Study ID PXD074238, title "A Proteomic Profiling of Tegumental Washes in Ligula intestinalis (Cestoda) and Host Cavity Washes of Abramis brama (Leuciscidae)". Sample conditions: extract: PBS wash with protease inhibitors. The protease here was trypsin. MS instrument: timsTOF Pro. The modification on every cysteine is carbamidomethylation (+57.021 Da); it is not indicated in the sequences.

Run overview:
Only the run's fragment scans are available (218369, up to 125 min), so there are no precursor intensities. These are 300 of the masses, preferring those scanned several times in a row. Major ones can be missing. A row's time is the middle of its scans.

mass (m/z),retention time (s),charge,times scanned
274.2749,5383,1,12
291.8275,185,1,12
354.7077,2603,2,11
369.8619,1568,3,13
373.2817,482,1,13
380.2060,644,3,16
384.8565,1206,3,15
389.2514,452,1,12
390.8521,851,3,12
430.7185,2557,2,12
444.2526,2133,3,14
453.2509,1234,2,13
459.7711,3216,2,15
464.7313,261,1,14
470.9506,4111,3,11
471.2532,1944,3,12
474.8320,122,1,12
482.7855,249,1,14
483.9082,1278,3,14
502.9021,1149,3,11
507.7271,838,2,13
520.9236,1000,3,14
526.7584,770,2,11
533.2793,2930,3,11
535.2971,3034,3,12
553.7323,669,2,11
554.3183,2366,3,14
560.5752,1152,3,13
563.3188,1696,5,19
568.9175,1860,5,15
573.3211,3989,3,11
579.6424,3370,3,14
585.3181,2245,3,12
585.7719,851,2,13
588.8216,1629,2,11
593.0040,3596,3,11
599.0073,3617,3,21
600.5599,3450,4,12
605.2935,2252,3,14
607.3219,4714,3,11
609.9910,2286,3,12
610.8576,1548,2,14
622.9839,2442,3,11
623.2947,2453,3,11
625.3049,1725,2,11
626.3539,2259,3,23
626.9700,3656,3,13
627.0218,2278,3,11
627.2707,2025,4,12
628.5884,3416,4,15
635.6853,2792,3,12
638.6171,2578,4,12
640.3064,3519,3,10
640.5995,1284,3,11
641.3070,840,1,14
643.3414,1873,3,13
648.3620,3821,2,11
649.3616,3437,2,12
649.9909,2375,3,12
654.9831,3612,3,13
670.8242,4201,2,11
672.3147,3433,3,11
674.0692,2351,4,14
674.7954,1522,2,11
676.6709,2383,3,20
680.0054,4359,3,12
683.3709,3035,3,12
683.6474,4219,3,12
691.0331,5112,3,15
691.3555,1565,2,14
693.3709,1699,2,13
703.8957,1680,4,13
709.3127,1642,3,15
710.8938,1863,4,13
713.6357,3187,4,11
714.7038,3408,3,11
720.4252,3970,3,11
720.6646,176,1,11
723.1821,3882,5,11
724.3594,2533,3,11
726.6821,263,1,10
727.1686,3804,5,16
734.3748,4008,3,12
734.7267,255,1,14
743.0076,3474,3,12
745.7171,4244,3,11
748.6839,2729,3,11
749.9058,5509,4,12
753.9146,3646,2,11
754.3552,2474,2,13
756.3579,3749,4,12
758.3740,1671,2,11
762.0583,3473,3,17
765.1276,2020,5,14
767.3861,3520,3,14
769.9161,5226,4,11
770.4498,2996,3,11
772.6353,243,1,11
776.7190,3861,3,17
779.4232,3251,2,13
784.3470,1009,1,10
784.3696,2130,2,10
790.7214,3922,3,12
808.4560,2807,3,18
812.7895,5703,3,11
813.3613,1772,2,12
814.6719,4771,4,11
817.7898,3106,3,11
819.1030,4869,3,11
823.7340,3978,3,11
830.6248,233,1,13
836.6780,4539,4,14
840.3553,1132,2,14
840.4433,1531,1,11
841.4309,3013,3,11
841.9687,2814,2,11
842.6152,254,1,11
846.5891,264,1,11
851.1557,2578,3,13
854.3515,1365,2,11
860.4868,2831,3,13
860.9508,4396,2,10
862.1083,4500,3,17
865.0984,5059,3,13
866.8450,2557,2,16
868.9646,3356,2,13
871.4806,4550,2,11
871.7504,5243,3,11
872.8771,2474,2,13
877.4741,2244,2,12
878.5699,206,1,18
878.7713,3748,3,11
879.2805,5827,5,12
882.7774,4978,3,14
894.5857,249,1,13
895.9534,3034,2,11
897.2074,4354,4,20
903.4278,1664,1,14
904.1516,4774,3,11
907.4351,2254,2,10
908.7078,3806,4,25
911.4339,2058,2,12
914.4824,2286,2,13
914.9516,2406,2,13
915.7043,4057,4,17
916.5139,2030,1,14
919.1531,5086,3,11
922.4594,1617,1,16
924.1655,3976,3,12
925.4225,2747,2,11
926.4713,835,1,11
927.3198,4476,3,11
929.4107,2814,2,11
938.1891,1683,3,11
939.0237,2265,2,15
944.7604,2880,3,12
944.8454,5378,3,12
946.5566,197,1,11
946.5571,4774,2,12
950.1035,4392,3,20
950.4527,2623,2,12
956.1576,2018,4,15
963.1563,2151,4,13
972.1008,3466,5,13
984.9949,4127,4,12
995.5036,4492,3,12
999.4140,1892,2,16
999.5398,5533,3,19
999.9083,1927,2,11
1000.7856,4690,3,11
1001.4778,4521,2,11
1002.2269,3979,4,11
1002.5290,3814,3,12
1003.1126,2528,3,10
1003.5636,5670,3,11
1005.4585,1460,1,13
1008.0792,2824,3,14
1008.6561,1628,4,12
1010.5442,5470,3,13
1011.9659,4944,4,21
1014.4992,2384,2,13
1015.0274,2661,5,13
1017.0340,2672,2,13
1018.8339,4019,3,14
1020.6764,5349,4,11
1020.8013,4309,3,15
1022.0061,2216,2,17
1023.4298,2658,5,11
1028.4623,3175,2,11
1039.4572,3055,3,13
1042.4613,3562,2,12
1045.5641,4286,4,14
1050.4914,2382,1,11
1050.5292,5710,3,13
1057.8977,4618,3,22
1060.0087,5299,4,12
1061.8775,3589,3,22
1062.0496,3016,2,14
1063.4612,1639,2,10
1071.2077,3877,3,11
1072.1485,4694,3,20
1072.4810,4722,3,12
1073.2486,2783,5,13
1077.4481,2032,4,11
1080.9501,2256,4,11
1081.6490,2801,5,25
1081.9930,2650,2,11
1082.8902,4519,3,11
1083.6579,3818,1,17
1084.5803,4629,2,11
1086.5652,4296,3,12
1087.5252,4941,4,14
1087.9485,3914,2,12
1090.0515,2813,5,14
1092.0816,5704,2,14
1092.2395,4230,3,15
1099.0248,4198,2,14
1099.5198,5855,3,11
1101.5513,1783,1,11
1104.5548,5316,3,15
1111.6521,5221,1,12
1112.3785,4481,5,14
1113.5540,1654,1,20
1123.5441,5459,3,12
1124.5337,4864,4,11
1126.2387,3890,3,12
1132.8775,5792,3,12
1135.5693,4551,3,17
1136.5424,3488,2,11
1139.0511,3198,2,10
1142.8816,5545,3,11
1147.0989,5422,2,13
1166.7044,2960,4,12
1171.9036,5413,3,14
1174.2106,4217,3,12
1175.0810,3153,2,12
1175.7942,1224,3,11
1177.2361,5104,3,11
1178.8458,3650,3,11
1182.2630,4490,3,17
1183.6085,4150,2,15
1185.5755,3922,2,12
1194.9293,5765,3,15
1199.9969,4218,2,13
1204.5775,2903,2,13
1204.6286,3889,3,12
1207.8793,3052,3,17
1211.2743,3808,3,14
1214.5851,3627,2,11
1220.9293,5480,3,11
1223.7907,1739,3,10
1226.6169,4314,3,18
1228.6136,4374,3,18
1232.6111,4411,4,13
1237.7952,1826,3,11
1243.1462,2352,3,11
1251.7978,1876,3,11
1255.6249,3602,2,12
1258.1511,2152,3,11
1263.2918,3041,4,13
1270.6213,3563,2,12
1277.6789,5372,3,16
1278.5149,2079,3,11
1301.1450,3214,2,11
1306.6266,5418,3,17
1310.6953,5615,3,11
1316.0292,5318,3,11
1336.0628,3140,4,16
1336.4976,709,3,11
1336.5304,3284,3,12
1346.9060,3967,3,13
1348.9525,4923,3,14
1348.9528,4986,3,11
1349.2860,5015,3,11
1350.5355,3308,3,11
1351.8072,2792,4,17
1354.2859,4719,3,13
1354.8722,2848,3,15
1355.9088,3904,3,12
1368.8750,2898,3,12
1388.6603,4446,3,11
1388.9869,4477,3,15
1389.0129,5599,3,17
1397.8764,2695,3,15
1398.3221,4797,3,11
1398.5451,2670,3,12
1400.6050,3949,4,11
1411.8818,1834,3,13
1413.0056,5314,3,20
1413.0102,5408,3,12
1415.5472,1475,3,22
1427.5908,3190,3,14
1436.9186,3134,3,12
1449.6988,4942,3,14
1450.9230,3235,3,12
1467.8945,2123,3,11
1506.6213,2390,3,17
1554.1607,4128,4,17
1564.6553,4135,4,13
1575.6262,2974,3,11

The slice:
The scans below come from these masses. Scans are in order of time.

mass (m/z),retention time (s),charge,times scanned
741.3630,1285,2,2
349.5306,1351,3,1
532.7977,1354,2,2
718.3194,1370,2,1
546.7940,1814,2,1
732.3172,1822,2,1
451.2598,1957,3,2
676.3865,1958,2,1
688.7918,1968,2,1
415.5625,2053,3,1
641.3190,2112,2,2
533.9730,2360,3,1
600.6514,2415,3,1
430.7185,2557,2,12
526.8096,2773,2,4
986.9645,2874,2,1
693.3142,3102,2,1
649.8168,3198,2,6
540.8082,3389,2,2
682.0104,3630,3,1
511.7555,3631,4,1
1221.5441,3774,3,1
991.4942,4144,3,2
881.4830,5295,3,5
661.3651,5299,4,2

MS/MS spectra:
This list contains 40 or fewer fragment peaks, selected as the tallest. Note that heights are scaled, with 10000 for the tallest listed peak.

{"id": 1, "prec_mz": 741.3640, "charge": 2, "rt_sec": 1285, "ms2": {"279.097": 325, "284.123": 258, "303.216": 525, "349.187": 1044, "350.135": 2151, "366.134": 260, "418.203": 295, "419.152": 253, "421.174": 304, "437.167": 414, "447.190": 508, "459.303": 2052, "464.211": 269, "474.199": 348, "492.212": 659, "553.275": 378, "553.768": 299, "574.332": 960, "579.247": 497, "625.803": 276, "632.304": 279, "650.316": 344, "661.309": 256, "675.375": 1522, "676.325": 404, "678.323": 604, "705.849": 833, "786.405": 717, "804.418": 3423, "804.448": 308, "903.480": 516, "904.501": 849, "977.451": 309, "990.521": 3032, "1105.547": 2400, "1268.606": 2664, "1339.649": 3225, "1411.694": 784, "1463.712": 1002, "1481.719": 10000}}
Top hit: AAAYDAVYT[Dehydrated]DGVRK
Chance of being right: 25%
Explained peaks: y2 303.216, internal YT[Dehydrated]DG 419.152, y4 459.303, a5 464.211, b5-H2O 474.199, b5 492.212, y10^2 553.275, y5 574.332, y11-H2O^2 625.803, y13^2 705.849, y9 990.521, y10 1105.547, y11 1268.606, y12 1339.649, precursor 1481.719

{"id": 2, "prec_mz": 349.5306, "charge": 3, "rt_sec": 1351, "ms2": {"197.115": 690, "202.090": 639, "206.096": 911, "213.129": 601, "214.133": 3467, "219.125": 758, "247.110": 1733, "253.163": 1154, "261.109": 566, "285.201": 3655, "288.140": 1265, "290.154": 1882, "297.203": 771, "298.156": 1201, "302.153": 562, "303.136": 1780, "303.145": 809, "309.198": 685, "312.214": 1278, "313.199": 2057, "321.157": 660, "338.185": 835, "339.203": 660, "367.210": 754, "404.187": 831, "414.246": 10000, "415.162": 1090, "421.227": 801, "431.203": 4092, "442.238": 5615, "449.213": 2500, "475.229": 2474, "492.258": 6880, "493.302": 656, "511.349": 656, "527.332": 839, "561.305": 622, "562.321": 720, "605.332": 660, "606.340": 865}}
Top hit: GRVELAT[Dehydrated]YR
Chance of being right: 90%
Explained peaks: b2 214.133, internal T[Dehydrated]Y 247.110, a3 285.201, b3 313.199, y2-NH3 321.157, y2 338.185, y3-NH3 404.187, a4 414.246, y3 421.227, b4 442.238, y4-NH3 475.229, y4 492.258, y5 605.332

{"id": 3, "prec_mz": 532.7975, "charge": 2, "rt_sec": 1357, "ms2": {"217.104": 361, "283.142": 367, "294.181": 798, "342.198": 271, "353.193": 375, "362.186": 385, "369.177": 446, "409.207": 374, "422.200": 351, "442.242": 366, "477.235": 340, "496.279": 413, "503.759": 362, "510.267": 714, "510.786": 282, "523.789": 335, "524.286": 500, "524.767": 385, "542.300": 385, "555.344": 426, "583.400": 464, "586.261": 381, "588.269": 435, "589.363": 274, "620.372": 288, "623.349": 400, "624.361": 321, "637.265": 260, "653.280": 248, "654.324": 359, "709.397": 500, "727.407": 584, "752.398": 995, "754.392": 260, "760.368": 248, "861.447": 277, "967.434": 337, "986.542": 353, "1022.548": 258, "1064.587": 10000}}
Compared with scan 2, this peptide measures about 18.01 Da heavier. Shared peaks include scan 2's b4. Shifted by that mass: that scan's y4 to 510.267, y5 to 623.349.
Top hit: GRVELATYR
Chance of being right: 99%
Explained peaks: y3-NH3 422.200, b4 442.242, y4 510.267, precursor-H2O^2 523.789, precursor-NH3^2 524.286, y5 623.349, b7-H2O 709.397, b7 727.407, y6 752.398, precursor 1064.587

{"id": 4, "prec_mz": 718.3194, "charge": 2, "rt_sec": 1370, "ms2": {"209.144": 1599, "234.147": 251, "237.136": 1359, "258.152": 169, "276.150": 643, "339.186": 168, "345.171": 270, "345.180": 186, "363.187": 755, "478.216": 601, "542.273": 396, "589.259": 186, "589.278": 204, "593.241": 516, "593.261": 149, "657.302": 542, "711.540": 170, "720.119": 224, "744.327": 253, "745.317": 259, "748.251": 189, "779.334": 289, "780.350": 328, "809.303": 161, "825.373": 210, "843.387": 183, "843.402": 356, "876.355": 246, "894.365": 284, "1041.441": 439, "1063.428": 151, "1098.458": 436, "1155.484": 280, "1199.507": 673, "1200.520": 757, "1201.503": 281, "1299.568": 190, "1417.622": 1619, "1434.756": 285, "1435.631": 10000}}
Top hit: HVTGFDSVDDESK
Chance of being right: 99%
Explained peaks: y2 234.147, b2 237.136, y3-H2O 345.180, y3 363.187, y4 478.216, b5 542.273, y5 593.241, b6 657.302, b7 744.327, y7 779.334, b8 843.402, y8-H2O 876.355, y8 894.365, y9 1041.441, y10 1098.458, y11 1199.507, y11+i 1200.520, precursor 1435.631

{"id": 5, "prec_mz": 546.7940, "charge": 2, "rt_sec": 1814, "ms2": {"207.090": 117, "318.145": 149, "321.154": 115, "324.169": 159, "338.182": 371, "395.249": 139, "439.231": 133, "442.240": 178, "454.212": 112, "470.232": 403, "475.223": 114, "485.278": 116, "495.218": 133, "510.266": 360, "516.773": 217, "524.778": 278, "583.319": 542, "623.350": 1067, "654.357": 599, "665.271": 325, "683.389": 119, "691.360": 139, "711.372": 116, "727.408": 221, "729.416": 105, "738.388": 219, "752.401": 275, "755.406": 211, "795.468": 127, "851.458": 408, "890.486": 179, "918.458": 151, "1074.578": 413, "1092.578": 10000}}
Relative to scan 3, this peptide measures about 27.99 Da heavier. Shared peaks include scan 3's y4, y5 and y6. Moved by the same mass: scan 3's b4 to 470.232, b7 to 755.406.
Top hit: [Formyl]-GRVELATYR
Chance of being right: 80%
Explained peaks: y2-NH3 321.154, b3-NH3 324.169, y2 338.182, y3 439.231, a4 442.240, b4 470.232, y4 510.266, b5 583.319, y5 623.350, b6 654.357, a7 727.408, b7-NH3 738.388, y6 752.401, b7 755.406, y7 851.458, b8 918.458, precursor 1092.578

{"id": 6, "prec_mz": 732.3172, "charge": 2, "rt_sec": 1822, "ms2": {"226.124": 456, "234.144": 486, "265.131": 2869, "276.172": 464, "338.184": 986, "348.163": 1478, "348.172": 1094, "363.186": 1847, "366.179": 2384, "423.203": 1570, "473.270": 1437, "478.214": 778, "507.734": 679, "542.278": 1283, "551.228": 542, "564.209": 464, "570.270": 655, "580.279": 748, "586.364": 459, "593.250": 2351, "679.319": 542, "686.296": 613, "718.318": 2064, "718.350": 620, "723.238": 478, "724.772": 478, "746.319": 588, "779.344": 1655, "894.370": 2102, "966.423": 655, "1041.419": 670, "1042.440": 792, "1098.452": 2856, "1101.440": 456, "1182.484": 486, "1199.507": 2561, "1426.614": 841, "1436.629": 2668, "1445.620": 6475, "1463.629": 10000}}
Against scan 4, the neutral mass is about 28.00 Da heavier. Recurring here: that scan's y3, y4, y5, y7, y8, y9, y10 and y11. Moved by the same mass: scan 4's b2 to 265.131, b5 to 570.270.
Top hit: [Formyl]-HVTGFDSVDDESK
Chance of being right: 85%
Explained peaks: y2 234.144, b2 265.131, a3 338.184, b3-H2O 348.163, y3 363.186, b3 366.179, b4 423.203, y4 478.214, b10^2 551.228, b5 570.270, y5 593.250, y7 779.344, y8 894.370, y9 1041.419, y10 1098.452, b10 1101.440, y11-NH3 1182.484, y11 1199.507, precursor 1463.629

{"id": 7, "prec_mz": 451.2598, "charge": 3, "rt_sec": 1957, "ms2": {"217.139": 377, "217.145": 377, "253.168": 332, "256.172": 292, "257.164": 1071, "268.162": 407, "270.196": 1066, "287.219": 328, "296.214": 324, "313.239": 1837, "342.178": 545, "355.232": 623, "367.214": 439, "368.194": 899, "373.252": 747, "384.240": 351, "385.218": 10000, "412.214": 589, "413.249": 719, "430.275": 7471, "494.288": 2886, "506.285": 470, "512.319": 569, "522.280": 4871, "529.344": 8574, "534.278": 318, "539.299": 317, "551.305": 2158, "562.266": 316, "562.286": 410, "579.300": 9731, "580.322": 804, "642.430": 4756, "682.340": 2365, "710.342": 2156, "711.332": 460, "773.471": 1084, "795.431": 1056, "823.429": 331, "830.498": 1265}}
Top hit: RLDHGMIVGVVR
Chance of being right: 99%
Explained peaks: b2-NH3 253.168, y2-NH3 257.164, b2 270.196, internal VGVV 355.232, b3-H2O 367.214, b3-NH3 368.194, y3 373.252, b3 385.218, b7^2 412.214, y4-NH3 413.249, y4 430.275, a4 494.288, y5-NH3 512.319, b4 522.280, y5 529.344, a5 551.305, b5-NH3 562.266, b5 579.300, b11-H2O^2 580.322, y6 642.430, b6 710.342, y7 773.471, a7 795.431, b7 823.429, y8 830.498

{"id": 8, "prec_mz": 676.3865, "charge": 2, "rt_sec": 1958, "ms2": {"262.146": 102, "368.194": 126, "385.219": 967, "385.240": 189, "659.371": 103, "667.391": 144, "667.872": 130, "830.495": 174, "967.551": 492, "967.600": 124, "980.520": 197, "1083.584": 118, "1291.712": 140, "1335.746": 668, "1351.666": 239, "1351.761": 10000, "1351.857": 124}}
Top hit: RLDHGMIVGVVR
Chance of being right: 60%
Explained peaks: b3-NH3 368.194, b3 385.219, precursor-H2O^2 667.391, precursor-NH3^2 667.872, y8 830.495, y9 967.551, precursor 1351.761

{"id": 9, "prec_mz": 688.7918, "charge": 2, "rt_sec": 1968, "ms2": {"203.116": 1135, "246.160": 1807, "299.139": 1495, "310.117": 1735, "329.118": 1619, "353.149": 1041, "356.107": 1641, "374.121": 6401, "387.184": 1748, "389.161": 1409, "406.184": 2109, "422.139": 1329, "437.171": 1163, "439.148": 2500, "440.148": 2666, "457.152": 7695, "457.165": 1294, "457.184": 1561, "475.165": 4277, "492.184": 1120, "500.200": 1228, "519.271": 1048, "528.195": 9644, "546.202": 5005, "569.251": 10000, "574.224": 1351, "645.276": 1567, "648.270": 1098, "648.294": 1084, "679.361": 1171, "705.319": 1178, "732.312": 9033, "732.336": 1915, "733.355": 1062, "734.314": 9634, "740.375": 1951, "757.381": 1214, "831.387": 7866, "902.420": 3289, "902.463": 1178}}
Top hit: EEDTAVYYCAR
Chance of being right: 99%
Explained peaks: y2 246.160, b3-H2O 356.107, b3 374.121, y3-NH3 389.161, y3 406.184, b4-H2O 457.152, b4 475.165, b5-H2O 528.195, b5 546.202, y4 569.251, b6 645.276, y5 732.312, y6 831.387, y7 902.420

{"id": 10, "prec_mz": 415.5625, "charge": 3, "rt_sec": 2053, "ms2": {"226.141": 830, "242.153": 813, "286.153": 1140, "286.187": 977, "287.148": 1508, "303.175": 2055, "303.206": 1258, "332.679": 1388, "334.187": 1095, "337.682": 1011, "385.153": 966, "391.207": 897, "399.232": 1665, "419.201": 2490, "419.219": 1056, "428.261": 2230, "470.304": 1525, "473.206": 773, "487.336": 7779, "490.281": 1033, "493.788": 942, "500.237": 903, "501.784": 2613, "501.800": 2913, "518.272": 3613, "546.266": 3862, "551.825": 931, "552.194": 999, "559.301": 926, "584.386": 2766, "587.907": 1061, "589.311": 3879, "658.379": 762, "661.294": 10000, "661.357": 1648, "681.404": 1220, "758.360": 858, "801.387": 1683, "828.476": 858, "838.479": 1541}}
Top hit: [Formyl]-DVFRDPALKR
Chance of being right: 85%
Explained peaks: y2-NH3 286.187, internal FRD 419.201, y7^2 428.261, y4-NH3 470.304, y4 487.336, y8^2 501.800, a4 518.272, b4 546.266, y5 584.386, b5 661.294, y6-H2O 681.404, y7-NH3 838.479

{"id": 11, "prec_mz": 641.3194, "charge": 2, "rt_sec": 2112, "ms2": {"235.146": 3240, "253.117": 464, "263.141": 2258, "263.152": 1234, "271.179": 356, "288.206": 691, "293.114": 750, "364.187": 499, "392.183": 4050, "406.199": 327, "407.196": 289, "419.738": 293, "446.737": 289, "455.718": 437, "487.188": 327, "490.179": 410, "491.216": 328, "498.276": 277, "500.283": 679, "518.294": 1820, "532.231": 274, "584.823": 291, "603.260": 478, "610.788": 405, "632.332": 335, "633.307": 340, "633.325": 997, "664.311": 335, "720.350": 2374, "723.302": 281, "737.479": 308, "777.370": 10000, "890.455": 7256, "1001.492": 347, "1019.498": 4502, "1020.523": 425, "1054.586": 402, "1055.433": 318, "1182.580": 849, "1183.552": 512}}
Top hit: no reliable match

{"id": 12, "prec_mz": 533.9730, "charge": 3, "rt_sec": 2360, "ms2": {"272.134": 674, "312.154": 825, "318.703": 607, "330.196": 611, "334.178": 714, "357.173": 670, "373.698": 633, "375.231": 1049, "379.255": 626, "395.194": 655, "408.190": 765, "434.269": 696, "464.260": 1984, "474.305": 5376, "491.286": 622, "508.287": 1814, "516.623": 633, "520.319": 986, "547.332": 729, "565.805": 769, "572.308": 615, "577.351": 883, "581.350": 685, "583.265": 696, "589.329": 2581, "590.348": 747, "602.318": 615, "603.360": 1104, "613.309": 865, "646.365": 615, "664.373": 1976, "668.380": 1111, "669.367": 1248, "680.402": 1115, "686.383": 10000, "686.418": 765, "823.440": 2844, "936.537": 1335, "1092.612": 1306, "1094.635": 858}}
Top hit: SIGHLGVLHPDVISR
Chance of being right: 99%
Explained peaks: internal PDV 312.154, y3 375.231, y4 474.305, b5 508.287, y5-NH3 572.308, y5 589.329, y11^2 603.360, b7-H2O 646.365, b7 664.373, y6-H2O 668.380, y6-NH3 669.367, y6 686.383, y7 823.440, y8 936.537, y10 1092.612

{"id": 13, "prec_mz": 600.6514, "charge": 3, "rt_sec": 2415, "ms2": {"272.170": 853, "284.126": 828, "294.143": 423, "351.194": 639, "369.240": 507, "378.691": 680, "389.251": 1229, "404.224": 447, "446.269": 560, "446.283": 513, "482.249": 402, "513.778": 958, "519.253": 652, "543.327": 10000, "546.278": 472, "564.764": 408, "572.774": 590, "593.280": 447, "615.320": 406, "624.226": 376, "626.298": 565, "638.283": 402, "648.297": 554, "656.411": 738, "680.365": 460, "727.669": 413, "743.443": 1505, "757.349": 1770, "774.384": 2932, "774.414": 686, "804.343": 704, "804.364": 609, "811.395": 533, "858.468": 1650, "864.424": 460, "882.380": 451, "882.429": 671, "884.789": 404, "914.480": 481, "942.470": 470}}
Top hit: KMLGETNPADSLPGTIR
Chance of being right: 90%
Explained peaks: y5^2 272.170, internal PAD 284.126, b7-H2O^2 378.691, y3 389.251, y4 446.269, y10^2 513.778, y5 543.327, b11^2 572.774, y6 656.411, y7 743.443, b7-NH3 757.349, b7 774.384, y8 858.468, a9 914.480, b9 942.470

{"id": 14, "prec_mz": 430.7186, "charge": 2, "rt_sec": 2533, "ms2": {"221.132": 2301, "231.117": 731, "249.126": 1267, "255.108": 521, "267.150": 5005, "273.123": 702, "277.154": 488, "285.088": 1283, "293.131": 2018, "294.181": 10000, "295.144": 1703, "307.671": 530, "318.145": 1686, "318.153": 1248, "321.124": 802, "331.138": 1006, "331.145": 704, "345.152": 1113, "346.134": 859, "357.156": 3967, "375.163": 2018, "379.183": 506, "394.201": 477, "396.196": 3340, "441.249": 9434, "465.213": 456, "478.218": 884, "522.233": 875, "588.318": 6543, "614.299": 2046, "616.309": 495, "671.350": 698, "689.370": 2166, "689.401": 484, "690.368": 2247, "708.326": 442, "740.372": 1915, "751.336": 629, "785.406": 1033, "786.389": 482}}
Top hit: GNTFFFK
Chance of being right: 95%
Explained peaks: internal TF 249.126, b3-H2O 255.108, internal FF-CO 267.150, y2-NH3 277.154, y2 294.181, internal FF 295.144, y3 441.249, y4 588.318, y5-H2O 671.350, y5 689.370, y6-H2O 785.406, y6-NH3 786.389

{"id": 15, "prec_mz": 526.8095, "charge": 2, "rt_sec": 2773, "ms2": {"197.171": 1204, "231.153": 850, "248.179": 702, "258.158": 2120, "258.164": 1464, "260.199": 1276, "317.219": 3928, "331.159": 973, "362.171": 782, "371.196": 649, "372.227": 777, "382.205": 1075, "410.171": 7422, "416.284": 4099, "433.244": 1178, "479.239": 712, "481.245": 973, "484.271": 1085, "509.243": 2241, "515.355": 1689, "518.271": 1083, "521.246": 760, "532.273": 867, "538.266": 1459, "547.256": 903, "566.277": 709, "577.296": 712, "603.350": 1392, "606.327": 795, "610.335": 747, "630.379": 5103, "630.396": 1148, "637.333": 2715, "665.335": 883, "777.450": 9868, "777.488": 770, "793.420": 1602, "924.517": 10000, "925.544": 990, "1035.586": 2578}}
Top hit: KFFDVVGLK
Chance of being right: 99%
Explained peaks: a2 248.179, b2-H2O 258.158, y2 260.199, y3 317.219, internal FDV 362.171, internal FFD 410.171, y4 416.284, y5 515.355, b4-NH3 521.246, b4 538.266, y6 630.379, b5 637.333, y7 777.450, b7 793.420, y8 924.517

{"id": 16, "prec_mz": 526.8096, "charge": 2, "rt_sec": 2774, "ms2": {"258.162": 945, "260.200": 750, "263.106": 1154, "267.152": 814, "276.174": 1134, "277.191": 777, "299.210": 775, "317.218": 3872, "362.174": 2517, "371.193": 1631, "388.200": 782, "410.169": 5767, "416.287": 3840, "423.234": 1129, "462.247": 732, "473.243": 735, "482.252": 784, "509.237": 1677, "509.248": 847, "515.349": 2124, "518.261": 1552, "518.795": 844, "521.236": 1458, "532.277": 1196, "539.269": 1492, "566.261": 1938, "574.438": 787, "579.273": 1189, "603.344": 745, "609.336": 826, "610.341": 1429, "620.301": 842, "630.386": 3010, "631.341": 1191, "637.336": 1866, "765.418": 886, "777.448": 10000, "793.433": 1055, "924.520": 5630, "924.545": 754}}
Same precursor as scan 15 and at about the same time. The peaks in common include that scan's b7, y2, y3, y4, y5, y6, y7 and y8.
Top hit: KFFDVVGLK
Chance of being right: 99%
Explained peaks: b2-H2O 258.162, y2 260.200, b2 276.174, y3-H2O 299.210, y3 317.218, internal FDV 362.174, internal DVVG 371.193, internal FFD 410.169, y4 416.287, b3 423.234, internal FFDV 509.237, y5 515.349, b4-NH3 521.236, a5 609.336, b5-NH3 620.301, y6 630.386, b5 637.336, y7 777.448, b7 793.433, y8 924.520

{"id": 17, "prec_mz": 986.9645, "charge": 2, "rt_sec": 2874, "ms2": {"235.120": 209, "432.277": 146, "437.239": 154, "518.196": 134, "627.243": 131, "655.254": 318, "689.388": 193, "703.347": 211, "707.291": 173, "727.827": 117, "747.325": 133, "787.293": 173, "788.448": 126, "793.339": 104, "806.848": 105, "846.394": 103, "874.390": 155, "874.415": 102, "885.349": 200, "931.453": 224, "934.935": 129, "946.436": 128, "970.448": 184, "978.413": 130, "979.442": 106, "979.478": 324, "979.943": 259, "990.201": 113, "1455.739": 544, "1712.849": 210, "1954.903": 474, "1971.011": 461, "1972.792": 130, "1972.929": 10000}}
Top hit: MEQEHMVNWVEQSVVK
Chance of being right: 90%
Explained peaks: y4 432.277, b4 518.196, b5 655.254, y6 689.388, b11^2 707.291, y7 788.448, b7 885.349, y12 1455.739, y14 1712.849, precursor 1972.929

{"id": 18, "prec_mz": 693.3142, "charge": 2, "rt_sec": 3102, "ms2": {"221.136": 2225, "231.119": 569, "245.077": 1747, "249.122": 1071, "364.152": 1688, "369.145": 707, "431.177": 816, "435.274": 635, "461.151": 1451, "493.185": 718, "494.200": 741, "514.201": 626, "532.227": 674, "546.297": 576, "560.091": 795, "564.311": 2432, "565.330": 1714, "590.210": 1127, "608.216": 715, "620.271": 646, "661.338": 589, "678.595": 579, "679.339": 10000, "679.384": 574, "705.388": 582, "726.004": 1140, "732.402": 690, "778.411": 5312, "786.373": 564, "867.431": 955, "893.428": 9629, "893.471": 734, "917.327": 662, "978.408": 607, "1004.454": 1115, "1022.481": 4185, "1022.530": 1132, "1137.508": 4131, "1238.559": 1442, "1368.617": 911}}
Top hit: FTDEDVDELFR
Chance of being right: 99%
Explained peaks: internal DE 245.077, b2 249.122, b3 364.152, y3 435.274, internal TDED 461.151, b4 493.185, y4-H2O 546.297, y4 564.311, b5-H2O 590.210, b5 608.216, y5-H2O 661.338, y5 679.339, y6 778.411, y7 893.428, y8-H2O 1004.454, y8 1022.481, y9 1137.508, y10 1238.559

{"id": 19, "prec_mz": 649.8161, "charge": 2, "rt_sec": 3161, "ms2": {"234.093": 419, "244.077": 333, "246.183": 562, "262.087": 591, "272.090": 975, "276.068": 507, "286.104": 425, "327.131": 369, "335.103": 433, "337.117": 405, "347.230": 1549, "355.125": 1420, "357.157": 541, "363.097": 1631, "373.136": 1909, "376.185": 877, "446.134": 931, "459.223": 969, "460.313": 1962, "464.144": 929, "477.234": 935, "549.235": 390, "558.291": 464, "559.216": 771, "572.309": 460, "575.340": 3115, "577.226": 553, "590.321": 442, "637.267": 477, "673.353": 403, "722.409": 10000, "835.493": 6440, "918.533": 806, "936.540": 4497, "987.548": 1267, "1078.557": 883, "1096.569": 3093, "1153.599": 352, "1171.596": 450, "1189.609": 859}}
Top hit: no confident match

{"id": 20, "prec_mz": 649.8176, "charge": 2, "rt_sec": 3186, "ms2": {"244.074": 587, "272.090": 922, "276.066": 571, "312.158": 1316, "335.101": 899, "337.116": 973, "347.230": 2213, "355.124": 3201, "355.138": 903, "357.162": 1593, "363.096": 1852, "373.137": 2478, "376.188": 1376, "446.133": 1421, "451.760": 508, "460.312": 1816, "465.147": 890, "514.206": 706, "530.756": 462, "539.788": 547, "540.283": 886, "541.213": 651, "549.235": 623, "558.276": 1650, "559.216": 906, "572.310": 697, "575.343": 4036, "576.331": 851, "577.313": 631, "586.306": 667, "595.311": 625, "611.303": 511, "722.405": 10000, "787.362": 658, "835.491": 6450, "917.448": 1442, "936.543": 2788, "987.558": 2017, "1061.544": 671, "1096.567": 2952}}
Top hit: unknown

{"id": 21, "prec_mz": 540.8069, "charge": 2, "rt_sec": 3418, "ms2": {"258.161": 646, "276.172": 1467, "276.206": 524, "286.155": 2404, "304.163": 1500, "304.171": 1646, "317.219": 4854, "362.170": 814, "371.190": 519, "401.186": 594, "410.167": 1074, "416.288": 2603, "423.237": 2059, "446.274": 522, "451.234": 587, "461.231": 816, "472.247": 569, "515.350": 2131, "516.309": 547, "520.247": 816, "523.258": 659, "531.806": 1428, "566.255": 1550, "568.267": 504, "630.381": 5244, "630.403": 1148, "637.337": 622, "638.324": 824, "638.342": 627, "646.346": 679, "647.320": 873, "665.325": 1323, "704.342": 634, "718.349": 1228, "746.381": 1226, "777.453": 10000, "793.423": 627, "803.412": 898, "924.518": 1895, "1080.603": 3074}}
Against scan 16, this peptide measures about 27.99 Da heavier. Recurring here: that scan's y3, y4, y5, y6, y7 and y8. Moved by the same mass: scan 16's b2 to 304.163, b3 to 451.234, b5 to 665.325.
Top hit: [Formyl]-KFFDVVGLK
Chance of being right: 70%
Competing matches: K[Formyl]FFDVVGLK [20%]
Explained peaks (first sequence): a2 276.172, b2-H2O 286.155, b2 304.163, y3 317.219, internal FDV 362.170, internal DVVG 371.190, y4 416.288, a3 423.237, b3 451.234, y5 515.350, precursor-H2O^2 531.806, b4 566.255, y6 630.381, a5 637.337, b5-H2O 647.320, b5 665.325, b6-H2O 746.381, y7 777.453, b7-H2O 803.412, y8 924.518, precursor 1080.603

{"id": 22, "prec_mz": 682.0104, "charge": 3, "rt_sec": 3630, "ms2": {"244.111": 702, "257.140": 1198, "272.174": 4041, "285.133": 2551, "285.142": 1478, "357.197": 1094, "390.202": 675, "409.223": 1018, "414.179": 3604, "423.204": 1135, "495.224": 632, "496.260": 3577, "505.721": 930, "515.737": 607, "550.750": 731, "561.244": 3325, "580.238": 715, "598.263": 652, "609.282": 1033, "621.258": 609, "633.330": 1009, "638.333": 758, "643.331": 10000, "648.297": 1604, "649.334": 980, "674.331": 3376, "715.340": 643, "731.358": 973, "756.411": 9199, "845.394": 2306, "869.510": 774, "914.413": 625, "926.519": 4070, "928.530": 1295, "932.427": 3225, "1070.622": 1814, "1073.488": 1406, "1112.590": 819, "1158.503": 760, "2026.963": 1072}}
Top hit: FHEFLGNSWGILFSHPR
Chance of being right: 99%
Explained peaks: a2 257.140, y2 272.174, b2 285.133, internal EFL 390.202, y3 409.223, b3 414.179, b7^2 423.204, y4 496.260, b9-H2O^2 550.750, b4 561.244, y5 643.331, b5 674.331, b6 731.358, y6 756.411, b7 845.394, y7 869.510, b8-H2O 914.413, y8 926.519, b8 932.427, y9 1112.590, b10-NH3 1158.503

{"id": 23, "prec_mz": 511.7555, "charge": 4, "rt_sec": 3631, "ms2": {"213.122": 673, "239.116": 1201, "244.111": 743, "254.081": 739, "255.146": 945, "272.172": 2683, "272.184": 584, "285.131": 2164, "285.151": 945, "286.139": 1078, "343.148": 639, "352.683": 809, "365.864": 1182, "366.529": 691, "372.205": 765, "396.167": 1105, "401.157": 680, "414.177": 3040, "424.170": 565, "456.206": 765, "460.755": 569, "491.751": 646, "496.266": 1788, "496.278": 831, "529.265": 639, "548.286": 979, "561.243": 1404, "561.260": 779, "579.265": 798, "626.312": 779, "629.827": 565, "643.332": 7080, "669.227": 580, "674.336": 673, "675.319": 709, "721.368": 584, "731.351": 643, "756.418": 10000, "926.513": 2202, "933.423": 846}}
The same neutral mass as scan 22, in a different charge state and at about the same time. Recurring here: that scan's b4, b5, b6, y2, y4, y5, y6 and y8.
Top hit: FHEFLGNSWGILFSHPR
Chance of being right: 99%
Explained peaks: y2-NH3 255.146, y2 272.172, b2 285.131, b3-H2O 396.167, b3 414.177, y4 496.266, y9-NH3^2 548.286, b4 561.243, b10-H2O^2 579.265, y5-NH3 626.312, y5 643.332, b5 674.336, b6 731.351, y6 756.418, y8 926.513

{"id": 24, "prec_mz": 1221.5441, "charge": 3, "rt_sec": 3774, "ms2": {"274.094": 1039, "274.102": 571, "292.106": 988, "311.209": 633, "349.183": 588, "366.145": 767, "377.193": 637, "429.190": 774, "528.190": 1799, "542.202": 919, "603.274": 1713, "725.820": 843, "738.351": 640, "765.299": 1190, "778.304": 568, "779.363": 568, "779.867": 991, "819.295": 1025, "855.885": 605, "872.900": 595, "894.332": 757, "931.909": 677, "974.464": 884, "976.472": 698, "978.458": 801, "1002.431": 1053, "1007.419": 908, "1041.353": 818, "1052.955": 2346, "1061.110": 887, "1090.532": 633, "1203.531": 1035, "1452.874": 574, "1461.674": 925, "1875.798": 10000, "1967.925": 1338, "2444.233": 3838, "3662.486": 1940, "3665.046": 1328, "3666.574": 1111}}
Top hit: LGLGIDDDDSVVEEISQPAEEDMPVLEGDDDTSR as its M+2 isotope
Chance of being right: 60%
Explained peaks: y7 765.299, y8 894.332, y18^2 1002.431, y9 1007.419, y11 1203.531, y17 1875.798

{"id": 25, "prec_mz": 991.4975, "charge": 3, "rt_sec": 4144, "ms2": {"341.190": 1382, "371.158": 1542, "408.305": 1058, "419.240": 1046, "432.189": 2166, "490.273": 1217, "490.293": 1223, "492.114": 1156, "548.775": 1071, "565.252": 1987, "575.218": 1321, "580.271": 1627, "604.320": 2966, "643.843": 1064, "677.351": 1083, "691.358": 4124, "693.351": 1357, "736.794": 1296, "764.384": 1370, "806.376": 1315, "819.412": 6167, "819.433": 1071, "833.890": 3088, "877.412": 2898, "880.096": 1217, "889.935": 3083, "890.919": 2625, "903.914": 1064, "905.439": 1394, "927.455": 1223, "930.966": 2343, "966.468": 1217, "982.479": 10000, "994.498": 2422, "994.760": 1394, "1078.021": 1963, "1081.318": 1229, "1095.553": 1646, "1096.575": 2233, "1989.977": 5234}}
Top hit: ATCVFGQLP[Oxidation]KFEDGDLVLFQSNAMLR
Chance of being right: 85%
Explained peaks: y3 419.240, b4 432.189, y4 490.273, y5 604.320, y6 691.358, y7 819.412, b8 877.412, y8 966.468, y19-NH3^2 1096.575, b18-NH3 1989.977

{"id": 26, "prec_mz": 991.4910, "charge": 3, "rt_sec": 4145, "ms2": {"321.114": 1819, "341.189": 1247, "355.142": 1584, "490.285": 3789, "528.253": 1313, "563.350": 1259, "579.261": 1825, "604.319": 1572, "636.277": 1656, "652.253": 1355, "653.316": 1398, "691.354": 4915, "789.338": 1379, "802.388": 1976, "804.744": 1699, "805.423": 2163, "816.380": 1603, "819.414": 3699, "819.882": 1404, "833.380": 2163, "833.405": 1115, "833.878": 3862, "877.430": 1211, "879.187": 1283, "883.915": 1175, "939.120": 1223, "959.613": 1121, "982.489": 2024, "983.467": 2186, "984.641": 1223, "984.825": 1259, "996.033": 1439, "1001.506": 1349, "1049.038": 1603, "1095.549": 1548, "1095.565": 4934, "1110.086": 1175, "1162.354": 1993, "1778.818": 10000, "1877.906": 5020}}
Top hit: ATCVFGQLPKFEDGDLVLFQSNAM[Oxidation]LR
Chance of being right: 80%
Competing matches: ATCVFGQLP[Oxidation]KFEDGDLVLFQSNAMLR [10%]
Explained peaks (first sequence): b5 579.261, b6 636.277, b15^2 833.380, b15^2+i 833.878, b8 877.430, y8 982.489, y9 1095.565, b16 1778.818, b17 1877.906

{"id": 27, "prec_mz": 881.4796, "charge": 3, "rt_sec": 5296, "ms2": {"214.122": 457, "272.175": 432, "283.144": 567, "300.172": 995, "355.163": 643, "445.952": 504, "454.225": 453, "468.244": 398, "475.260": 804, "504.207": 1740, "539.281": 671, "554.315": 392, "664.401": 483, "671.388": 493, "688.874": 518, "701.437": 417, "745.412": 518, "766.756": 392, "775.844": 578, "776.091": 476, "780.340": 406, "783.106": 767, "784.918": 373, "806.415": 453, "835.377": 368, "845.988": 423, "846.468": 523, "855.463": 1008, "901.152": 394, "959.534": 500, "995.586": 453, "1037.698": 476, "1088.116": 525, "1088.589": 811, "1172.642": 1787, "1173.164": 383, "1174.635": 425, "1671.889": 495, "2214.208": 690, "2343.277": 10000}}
Top hit: no peptide assigned

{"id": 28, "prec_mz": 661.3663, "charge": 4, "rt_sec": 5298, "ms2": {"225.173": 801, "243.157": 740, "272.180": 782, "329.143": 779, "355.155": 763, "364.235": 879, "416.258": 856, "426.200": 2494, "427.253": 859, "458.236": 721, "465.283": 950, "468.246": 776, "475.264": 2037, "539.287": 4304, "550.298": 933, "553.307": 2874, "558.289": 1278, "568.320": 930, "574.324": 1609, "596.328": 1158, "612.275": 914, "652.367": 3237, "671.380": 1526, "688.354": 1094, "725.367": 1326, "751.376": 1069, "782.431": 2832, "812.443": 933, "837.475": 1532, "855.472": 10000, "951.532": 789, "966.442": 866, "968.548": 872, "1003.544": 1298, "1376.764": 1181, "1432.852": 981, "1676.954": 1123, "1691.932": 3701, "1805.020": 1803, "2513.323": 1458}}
Top hit: unidentified

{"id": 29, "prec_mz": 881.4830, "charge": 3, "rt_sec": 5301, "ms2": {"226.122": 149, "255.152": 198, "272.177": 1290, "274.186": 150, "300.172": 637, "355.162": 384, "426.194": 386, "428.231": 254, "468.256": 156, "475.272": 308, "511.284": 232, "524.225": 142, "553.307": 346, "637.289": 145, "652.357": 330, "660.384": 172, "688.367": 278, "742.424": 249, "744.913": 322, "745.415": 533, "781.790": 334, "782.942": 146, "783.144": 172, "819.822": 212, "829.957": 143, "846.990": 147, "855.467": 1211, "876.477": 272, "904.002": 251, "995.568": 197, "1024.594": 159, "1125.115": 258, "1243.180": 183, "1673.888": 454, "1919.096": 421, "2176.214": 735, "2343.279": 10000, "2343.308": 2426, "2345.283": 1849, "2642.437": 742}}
Top hit: no confident match

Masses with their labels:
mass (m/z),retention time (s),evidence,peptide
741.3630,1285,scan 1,AAAYDAVYT[Dehydrated]DGVRK (only a guess)
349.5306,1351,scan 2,GRVELAT[Dehydrated]YR
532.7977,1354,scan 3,GRVELATYR
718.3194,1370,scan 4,HVTGFDSVDDESK
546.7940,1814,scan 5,[Formyl]-GRVELATYR (uncertain)
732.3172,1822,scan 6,[Formyl]-HVTGFDSVDDESK
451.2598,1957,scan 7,RLDHGMIVGVVR
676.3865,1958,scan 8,RLDHGMIVGVVR (uncertain)
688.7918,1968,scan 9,EEDTAVYYCAR
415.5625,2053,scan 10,[Formyl]-DVFRDPALKR
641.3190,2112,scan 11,unknown
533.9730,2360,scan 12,SIGHLGVLHPDVISR
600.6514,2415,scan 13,KMLGETNPADSLPGTIR
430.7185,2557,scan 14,GNTFFFK
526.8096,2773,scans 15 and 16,KFFDVVGLK
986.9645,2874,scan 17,MEQEHMVNWVEQSVVK
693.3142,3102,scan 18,FTDEDVDELFR
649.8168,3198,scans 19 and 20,unknown
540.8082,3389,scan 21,[Formyl]-KFFDVVGLK (site uncertain)
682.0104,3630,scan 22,FHEFLGNSWGILFSHPR
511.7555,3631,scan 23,FHEFLGNSWGILFSHPR
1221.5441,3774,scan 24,LGLGIDDDDSVVEEISQPAEEDMPVLEGDDDTSR as its M+2 isotope (uncertain)
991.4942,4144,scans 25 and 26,ATCVFGQLP[Oxidation]KFEDGDLVLFQSNAMLR
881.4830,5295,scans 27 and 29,unknown
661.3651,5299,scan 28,unknown